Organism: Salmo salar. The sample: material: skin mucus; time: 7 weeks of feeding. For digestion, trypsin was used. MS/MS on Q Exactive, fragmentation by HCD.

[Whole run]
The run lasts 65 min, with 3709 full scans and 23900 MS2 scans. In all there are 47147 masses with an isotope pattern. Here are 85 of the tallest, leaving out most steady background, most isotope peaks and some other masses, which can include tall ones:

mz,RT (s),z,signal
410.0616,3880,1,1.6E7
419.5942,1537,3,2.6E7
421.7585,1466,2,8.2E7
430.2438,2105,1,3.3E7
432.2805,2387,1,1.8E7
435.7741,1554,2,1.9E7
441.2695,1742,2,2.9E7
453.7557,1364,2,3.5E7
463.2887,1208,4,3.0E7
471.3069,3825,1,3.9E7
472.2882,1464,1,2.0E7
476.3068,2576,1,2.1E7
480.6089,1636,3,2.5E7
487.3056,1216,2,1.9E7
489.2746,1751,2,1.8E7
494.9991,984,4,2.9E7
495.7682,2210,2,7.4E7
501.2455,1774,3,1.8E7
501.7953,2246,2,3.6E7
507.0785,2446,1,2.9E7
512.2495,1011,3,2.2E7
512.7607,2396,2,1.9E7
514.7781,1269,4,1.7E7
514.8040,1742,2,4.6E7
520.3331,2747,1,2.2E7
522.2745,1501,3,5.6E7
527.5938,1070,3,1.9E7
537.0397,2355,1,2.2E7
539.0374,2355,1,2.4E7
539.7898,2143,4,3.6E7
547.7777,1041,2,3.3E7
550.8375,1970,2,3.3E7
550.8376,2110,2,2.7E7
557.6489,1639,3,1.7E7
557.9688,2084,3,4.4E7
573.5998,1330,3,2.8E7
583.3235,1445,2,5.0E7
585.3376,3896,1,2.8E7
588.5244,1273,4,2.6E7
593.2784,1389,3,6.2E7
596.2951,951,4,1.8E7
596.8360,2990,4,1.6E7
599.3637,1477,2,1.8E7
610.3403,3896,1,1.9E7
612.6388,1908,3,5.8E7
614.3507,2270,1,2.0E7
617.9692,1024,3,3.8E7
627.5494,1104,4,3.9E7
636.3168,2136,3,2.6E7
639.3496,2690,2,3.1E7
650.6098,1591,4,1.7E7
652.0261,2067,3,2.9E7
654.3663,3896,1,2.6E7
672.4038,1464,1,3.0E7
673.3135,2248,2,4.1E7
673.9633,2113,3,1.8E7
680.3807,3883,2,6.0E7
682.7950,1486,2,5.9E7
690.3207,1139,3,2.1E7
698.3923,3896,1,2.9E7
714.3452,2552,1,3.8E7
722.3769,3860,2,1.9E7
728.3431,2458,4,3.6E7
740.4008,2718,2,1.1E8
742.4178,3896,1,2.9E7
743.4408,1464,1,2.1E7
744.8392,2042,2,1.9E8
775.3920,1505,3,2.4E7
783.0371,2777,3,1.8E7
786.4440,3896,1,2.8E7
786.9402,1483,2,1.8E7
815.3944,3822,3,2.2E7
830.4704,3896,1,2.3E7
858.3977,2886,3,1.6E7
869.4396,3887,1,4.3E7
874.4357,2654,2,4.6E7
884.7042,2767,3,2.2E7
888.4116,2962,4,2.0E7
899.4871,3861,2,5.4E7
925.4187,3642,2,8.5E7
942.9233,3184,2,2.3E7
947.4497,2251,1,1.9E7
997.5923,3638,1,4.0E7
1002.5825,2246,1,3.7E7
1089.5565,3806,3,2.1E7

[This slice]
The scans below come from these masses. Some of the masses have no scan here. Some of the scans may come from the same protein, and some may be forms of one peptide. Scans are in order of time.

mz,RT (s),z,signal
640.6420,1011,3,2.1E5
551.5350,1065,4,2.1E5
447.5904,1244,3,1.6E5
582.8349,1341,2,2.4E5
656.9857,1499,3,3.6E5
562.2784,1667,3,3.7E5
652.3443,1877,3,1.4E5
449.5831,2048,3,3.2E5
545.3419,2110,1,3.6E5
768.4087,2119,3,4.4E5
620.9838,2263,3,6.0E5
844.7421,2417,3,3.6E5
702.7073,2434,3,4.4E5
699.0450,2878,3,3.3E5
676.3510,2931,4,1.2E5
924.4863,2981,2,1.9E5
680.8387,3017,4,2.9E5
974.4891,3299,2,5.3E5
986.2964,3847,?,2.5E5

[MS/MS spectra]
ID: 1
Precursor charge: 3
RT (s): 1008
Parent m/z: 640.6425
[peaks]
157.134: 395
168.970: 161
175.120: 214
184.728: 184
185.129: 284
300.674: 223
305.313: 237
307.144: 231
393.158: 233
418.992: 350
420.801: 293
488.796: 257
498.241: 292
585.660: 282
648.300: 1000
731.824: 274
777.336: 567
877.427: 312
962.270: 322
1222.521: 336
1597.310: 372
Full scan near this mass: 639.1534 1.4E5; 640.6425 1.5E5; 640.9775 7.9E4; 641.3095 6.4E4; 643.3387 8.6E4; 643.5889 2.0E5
What each peak is:
a2 157.134
y1 175.120
b2 185.129
y6 648.300
y7 777.336
y11 1222.521
Candidate sequences:
#1 LASAVQKDC(cam)AVEGEGETR 0.90
Protein: Dipeptidyl peptidase 3 (DPP3, B5X435)

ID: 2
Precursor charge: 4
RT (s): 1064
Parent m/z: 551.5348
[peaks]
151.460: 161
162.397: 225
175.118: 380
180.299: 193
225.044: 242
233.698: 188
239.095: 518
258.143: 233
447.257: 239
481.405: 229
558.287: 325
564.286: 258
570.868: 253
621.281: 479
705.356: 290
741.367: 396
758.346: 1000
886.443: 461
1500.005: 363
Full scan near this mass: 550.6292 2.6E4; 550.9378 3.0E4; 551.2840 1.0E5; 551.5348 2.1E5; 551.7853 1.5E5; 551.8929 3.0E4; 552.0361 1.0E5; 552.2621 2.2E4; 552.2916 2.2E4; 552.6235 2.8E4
What each peak is:
y1 175.118
b5 558.287
y9(2+) 564.286
y5 621.281
b6 705.356
y6 758.346
y7 886.443
Candidate sequences:
#1 KAETQFQELQIKHTESER with an M+1 precursor 0.90
Protein: Myosin-9 (LOC106586497, A0ABM3DVN7)

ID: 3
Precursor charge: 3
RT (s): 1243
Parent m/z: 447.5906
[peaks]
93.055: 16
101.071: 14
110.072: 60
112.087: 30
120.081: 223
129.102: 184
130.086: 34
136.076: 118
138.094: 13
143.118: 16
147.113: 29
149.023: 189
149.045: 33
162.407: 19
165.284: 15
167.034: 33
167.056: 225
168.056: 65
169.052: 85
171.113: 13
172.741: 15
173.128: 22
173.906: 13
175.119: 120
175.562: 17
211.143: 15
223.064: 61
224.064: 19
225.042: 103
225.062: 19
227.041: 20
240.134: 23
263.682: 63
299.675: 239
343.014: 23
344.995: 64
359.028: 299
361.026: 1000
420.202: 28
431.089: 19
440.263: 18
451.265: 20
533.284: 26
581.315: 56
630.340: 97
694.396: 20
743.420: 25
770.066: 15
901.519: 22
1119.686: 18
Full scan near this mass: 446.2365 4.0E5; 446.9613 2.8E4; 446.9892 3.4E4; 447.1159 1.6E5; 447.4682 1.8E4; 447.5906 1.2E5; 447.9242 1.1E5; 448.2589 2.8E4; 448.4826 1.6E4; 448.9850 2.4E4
What each peak is:
imm. R-NH3 112.087
y1 175.119
b5(2+) 299.675
y3 420.202
y4 533.284
b5-NH3 581.315
y5 630.340
b6-NH3 694.396
y6 743.420
Candidate sequences:
#1 LRRGDLPLNMR 0.95
Protein: Myosin-9 (LOC106586497, A0ABM3DVN7)

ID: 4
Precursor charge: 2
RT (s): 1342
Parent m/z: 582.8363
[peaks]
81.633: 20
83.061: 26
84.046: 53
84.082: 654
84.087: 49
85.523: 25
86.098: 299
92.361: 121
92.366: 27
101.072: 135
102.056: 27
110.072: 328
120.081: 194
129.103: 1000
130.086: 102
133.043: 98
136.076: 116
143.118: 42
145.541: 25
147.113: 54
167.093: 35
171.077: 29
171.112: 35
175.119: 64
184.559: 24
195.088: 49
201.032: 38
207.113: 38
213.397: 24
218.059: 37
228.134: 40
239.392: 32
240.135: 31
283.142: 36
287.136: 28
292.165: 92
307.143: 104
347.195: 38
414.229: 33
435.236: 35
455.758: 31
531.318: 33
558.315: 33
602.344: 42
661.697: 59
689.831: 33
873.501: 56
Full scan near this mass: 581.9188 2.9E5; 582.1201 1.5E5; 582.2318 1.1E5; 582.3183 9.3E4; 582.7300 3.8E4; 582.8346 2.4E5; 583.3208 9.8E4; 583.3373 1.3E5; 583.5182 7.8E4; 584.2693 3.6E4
What each peak is:
imm. E-H2O 84.046
imm. K-NH3 84.082
imm. L/I 86.098
imm. E 102.056
y1-H2O 129.103
y1-NH3 130.086
imm. Y 136.076
y1 147.113
b2 292.165
y3 347.195
y5 531.318
y6 602.344
y9 873.501
Candidate sequences:
#1 YKASIAALEAK 0.60
Protein: Myosin-9 (LOC106586497, A0ABM3DVN7), if the peptide is right

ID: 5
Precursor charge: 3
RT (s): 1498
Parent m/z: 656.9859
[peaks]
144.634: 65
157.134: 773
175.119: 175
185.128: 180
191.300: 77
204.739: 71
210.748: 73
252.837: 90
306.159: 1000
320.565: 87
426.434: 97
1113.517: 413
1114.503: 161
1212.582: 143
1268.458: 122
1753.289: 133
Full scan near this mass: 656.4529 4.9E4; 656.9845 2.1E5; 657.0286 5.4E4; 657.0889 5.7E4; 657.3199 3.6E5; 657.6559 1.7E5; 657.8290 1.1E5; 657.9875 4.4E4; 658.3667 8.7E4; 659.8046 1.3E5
What each peak is:
a2 157.134
y1 175.119
b2 185.128
y2 306.159
y9 1113.517
y10 1212.582
Candidate sequences:
#1 ALEDEAKVHEQQVADMR 0.90
Protein: Myosin-9 (LOC106586497, A0ABM3DVN7)

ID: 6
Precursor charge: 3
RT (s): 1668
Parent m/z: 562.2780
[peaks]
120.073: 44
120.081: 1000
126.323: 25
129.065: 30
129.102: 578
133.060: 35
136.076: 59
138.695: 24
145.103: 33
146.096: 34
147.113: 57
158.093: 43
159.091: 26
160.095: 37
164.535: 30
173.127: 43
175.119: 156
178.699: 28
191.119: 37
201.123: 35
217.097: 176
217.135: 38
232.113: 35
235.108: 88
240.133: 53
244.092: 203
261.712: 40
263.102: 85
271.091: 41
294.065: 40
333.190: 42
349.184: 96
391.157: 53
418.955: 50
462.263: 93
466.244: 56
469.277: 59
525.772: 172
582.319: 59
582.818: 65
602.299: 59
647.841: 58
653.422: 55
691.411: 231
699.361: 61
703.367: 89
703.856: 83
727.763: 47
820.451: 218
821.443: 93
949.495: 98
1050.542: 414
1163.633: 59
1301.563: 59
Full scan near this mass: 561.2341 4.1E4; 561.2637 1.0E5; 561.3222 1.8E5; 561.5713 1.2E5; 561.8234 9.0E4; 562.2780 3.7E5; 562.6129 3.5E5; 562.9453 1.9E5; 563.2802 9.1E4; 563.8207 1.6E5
What each peak is:
imm. F 120.081
y1-NH3 158.093
int IS-CO 173.127
y1 175.119
int IS 201.123
a2 235.108
int DQ 244.092
b2 263.102
y3 349.184
b3 391.157
y4 462.263
y8-H2O(2+) 466.244
y9(2+) 525.772
y10(2+) 582.319
y10(2+) iso1 582.818
y11(2+) 647.841
y6 691.411
y7 820.451
y8 949.495
y9 1050.542
y10 1163.633
Candidate sequences:
#1 FDQMLTEEKTISSR 0.99
Protein: Myosin-9 (LOC106586497, A0ABM3DVN7)

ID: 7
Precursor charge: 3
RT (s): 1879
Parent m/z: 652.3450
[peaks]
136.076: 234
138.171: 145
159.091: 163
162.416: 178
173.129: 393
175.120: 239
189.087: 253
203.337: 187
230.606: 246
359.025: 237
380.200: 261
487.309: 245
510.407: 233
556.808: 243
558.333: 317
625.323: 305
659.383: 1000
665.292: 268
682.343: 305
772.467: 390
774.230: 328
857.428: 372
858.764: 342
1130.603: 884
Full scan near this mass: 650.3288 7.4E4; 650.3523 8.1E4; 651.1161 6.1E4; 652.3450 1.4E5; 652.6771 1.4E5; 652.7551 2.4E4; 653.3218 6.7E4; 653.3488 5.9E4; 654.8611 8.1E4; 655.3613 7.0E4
What each peak is:
a2 173.129
y1 175.120
y10-H2O(2+) 556.808
y5 558.333
y6 659.383
y7 772.467
y10 1130.603
Candidate sequences:
#1 LSSELSAHTQEITALQAR 0.90
Protein: Ribosome-binding protein 1b isoform X1 (rrbp1b, A0A1S3L7Z5)

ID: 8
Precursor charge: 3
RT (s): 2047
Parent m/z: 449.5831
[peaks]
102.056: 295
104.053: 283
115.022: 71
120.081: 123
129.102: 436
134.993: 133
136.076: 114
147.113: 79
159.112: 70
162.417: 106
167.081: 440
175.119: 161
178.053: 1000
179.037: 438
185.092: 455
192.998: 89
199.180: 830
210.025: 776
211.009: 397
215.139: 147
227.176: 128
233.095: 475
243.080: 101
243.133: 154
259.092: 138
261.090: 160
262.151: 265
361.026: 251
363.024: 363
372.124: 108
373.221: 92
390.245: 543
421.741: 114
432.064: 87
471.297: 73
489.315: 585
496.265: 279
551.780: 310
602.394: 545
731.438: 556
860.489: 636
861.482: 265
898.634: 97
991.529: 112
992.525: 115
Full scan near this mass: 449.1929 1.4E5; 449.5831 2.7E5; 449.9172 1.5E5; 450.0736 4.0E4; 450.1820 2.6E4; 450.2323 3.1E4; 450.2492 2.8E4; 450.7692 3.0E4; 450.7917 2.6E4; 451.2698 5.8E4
What each peak is:
imm. E 102.056
imm. M 104.053
y1 175.119
a2 199.180
int LE-CO 215.139
b2 227.176
int EM-CO 233.095
int EM-H2O 243.080
int LE 243.133
int EE 259.092
int EM 261.090
y2 262.151
y3-NH3 373.221
y3 390.245
y7-H2O(2+) 421.741
y4-H2O 471.297
y4 489.315
y8(2+) 496.265
y9-H2O(2+) 551.780
y5 602.394
y6 731.438
y7 860.489
y8 991.529
y8 iso1 992.525
Candidate sequences:
#1 LLEMEEIVKSR 0.99
Protein: Myosin-9 (LOC106586497, A0ABM3DVN7)

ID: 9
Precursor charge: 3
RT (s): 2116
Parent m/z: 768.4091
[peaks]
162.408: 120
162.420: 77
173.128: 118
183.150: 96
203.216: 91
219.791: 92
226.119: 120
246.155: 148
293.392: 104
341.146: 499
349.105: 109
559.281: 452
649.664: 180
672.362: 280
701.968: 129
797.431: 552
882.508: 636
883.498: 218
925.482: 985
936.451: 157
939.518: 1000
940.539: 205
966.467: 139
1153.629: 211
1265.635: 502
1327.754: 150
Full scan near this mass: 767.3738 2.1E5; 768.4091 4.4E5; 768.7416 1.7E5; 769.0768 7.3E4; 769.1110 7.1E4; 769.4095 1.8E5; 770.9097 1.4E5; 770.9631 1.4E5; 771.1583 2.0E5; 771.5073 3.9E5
What each peak is:
int QP 226.119
y2 246.155
int DQP 341.146
y5 559.281
y6 672.362
b8 797.431
y8 882.508
b9 925.482
y9 939.518
y11 1153.629
b13 1265.635
Candidate sequences:
#1 ALRVNAGDQPGADVGPLISPEAR 0.90
Protein: methylmalonate-semialdehyde dehydrogenase (CoA acylating) (LOC106571571, A0A1S3MB09)

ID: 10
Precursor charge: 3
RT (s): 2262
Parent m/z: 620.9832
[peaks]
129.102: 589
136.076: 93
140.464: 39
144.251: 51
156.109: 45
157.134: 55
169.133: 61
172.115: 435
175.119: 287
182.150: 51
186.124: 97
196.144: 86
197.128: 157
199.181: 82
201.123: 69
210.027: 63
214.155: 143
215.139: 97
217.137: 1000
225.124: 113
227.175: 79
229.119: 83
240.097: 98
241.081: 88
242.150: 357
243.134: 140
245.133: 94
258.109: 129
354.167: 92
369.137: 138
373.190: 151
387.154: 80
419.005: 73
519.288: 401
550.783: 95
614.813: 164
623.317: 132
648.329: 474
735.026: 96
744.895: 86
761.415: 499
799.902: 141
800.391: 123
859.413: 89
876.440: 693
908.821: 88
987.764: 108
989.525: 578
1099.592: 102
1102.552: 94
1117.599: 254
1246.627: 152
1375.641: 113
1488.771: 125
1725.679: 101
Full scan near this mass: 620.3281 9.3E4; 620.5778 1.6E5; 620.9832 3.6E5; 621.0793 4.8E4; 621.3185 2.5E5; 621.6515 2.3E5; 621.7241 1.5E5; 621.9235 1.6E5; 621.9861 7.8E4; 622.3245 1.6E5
What each peak is:
y1 175.119
int LD-CO 201.123
int LQ-CO 214.155
int LE-CO 215.139
a2 217.137
int LE-H2O 225.124
int LD 229.119
int EQ-H2O 240.097
int LQ 242.150
int LE 243.134
b2 245.133
int EQ 258.109
int EEQ-H2O 369.137
b3 373.190
int EEQ 387.154
y4 519.288
y9-NH3(2+) 550.783
y10-H2O(2+) 614.813
y5 648.329
y6 761.415
y13-H2O(2+) 799.902
y13-NH3(2+) 800.391
y7-NH3 859.413
y7 876.440
y8 989.525
y10 1246.627
Candidate sequences:
#1 MLQLEEQLDLESKER 0.99
Protein: Myosin-9 (LOC106586497, A0ABM3DVN7)

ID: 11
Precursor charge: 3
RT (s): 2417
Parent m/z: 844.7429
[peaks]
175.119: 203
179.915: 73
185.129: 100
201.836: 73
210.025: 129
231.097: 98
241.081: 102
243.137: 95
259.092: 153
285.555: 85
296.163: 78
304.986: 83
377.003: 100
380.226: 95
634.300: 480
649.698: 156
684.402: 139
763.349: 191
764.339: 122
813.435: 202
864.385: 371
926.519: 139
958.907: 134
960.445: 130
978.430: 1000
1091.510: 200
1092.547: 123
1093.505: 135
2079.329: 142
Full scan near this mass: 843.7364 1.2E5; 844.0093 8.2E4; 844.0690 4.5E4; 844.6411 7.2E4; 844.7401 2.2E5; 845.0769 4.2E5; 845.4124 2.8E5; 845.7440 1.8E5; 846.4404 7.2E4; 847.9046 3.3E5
What each peak is:
y1 175.119
b2 185.129
int TE 231.097
int EE-H2O 241.081
int EE 259.092
y5 634.300
b6 684.402
y6 763.349
b7 813.435
y7 864.385
b8 926.519
y8 978.430
y9 1091.510
Candidate sequences:
#1 IAKLEEELEEEQLNTEMVNDR 0.99
Protein: Myosin-9 (LOC106586497, A0ABM3DVN7)

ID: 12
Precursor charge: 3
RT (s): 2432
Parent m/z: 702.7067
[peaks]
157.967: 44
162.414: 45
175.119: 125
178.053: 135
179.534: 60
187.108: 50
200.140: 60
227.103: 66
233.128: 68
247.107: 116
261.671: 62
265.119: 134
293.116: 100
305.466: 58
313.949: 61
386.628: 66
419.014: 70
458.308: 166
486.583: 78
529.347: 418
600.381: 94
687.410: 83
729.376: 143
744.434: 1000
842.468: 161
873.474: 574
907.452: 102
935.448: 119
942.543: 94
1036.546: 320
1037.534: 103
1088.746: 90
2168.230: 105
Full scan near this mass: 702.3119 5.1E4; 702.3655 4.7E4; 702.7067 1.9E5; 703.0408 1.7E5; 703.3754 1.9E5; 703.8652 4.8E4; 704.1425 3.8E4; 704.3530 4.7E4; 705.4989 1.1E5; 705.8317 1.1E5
What each peak is:
y1 175.119
int SV 187.108
y4 458.308
y5 529.347
y6 600.381
y7 687.410
b7 729.376
y8 744.434
b8 842.468
y9 873.474
y10 1036.546
Candidate sequences:
#1 VKGESVELVEYEGSAAGLIR 0.99
Protein: Dipeptidyl peptidase 3 (DPP3, B5X435)

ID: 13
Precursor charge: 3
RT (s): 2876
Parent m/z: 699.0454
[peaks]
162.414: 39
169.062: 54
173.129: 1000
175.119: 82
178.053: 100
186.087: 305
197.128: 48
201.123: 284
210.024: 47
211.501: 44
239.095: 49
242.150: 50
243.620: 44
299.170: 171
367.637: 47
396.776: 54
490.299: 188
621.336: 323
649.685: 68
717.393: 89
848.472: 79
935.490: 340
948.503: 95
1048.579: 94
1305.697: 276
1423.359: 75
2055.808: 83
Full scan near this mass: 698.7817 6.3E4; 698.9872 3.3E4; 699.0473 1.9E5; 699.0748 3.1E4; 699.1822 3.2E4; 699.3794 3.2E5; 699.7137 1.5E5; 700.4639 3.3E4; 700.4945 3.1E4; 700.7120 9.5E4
What each peak is:
a2 173.129
y1 175.119
int GQ 186.087
b2 201.123
int QL 242.150
int GQL 299.170
y4 490.299
y5 621.336
y12(2+) 717.393
y7 848.472
y8 935.490
y9 1048.579
y11 1305.697
Candidate sequences:
#1 TVGQLYKEQLSNLMTTLR 0.99
Protein: Myosin-9 (LOC106586497, A0ABM3DVN7)

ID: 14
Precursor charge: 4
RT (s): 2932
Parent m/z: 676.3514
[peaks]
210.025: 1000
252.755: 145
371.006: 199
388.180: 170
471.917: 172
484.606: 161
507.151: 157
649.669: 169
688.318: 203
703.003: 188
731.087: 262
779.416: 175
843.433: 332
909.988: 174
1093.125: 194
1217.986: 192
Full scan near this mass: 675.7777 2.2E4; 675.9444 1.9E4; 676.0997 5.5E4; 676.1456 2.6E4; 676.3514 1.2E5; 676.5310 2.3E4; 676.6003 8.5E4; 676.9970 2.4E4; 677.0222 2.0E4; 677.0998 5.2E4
What each peak is:
b7(2+) 388.180
b6 688.318
y13(2+) 779.416
y14(2+) 843.433
Candidate sequences:
#1 DRSTVESQLQDVQALLQEETRQK with an M+1 precursor 0.60
Protein: Myosin-9 (LOC106586497, A0ABM3DVN7), if the peptide is right

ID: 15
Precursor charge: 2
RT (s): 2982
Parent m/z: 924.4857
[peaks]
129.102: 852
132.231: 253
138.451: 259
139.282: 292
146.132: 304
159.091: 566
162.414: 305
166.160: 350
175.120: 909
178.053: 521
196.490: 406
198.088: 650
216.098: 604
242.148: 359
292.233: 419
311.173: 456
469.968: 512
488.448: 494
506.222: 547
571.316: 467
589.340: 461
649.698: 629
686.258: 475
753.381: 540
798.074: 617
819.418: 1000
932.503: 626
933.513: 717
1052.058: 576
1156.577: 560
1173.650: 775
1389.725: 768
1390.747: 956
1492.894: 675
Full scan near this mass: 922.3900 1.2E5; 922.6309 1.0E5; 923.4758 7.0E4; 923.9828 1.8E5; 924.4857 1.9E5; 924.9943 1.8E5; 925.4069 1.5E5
What each peak is:
y1 175.120
b2-H2O 198.088
b2 216.098
b3-H2O 311.173
y5-H2O 571.316
y5 589.340
y7 819.418
y8 932.503
y8 iso1 933.513
y10 1173.650
y12 1389.725
Candidate sequences:
#1 NTLQTDQLITELTAER with an M+2 precursor 0.90
Protein: Myosin-9 (LOC106586497, A0ABM3DVN7)

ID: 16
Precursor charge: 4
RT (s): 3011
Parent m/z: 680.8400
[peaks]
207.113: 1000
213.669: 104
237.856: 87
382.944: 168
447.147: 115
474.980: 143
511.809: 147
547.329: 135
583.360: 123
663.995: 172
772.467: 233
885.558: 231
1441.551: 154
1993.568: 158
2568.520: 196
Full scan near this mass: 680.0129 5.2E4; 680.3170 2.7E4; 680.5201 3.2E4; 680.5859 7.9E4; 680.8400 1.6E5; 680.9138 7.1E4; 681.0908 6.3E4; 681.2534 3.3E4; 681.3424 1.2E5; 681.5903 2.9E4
What each peak is:
a2 207.113
y8(2+) 511.809
y9(2+) 547.329
y6 772.467
y7 885.558
Candidate sequences:
#1 SFTERFADDAEEVEAHLLELNKR with an M+1 precursor 0.60
Protein: Dipeptidyl peptidase 3 (DPP3, B5X435), if the peptide is right

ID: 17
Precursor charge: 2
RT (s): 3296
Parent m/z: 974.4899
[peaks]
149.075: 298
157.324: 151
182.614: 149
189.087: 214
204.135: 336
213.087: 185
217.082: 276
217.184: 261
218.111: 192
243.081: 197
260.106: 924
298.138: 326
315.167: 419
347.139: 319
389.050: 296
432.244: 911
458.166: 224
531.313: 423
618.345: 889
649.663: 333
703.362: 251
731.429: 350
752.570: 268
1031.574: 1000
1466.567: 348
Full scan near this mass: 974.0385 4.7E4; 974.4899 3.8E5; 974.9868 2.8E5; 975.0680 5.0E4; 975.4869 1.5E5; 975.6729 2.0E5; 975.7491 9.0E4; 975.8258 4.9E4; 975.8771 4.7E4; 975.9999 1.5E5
What each peak is:
int SE-CO 189.087
y2 204.135
int SE 217.082
b2-NH3 243.081
b2 260.106
y3-H2O 315.167
b3 347.139
y4 432.244
b4-H2O 458.166
y5 531.313
y6 618.345
y7 731.429
y10 1031.574
Candidate sequences:
#1 MQSELDNVNSVLSVVEGK 0.90
Protein: Myosin-9 (LOC106586497, A0ABM3DVN7)

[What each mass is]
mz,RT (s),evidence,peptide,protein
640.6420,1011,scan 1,LASAVQKDC(cam)AVEGEGETR,DPP3
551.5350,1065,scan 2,KAETQFQELQIKHTESER with an M+1 precursor,Myosin-9 (A0ABM3DVN7)
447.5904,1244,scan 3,LRRGDLPLNMR,Myosin-9 (A0ABM3DVN7)
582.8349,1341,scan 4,YKASIAALEAK (uncertain),"Myosin-9 (A0ABM3DVN7), if the peptide is right"
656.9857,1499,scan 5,ALEDEAKVHEQQVADMR,Myosin-9 (A0ABM3DVN7)
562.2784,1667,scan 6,FDQMLTEEKTISSR,Myosin-9 (A0ABM3DVN7)
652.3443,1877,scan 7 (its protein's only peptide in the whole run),LSSELSAHTQEITALQAR,rrbp1b (rests on one peptide)
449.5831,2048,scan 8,LLEMEEIVKSR,Myosin-9 (A0ABM3DVN7)
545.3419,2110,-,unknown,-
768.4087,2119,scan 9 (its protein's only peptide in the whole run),ALRVNAGDQPGADVGPLISPEAR,methylmalonate-semialdehyde dehydrogenase (CoA acylating) (A0A1S3MB09) (rests on one peptide)
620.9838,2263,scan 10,MLQLEEQLDLESKER,Myosin-9 (A0ABM3DVN7)
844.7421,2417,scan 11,IAKLEEELEEEQLNTEMVNDR,Myosin-9 (A0ABM3DVN7)
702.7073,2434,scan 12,VKGESVELVEYEGSAAGLIR,DPP3
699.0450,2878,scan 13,TVGQLYKEQLSNLMTTLR,Myosin-9 (A0ABM3DVN7)
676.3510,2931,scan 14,DRSTVESQLQDVQALLQEETRQK with an M+1 precursor (uncertain),"Myosin-9 (A0ABM3DVN7), if the peptide is right"
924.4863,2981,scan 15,NTLQTDQLITELTAER with an M+2 precursor,Myosin-9 (A0ABM3DVN7)
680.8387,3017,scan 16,SFTERFADDAEEVEAHLLELNKR with an M+1 precursor (uncertain),"DPP3, if the peptide is right"
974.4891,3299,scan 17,MQSELDNVNSVLSVVEGK,Myosin-9 (A0ABM3DVN7)
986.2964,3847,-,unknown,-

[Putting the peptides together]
- Scans 1 and 12: 2 peptides of Dipeptidyl peptidase 3 (DPP3, B5X435). These scans cover residues 215-232 and 678-697 of its 726 residues. Scan 16 may belong here too.
- Scans 2, 3, 5, 6, 8, 10, 11, 13, 15 and 17: 10 peptides of Myosin-9 (LOC106586497, A0ABM3DVN7). These scans cover residues 649-666, 1179-1195, 1253-1270, 1282-1299, 1450-1463, 1735-1755, 1759-1774, 1798-1808, 1820-1834 and 1925-1935 of its 1962 residues. Scans 4 and 14 may belong here too.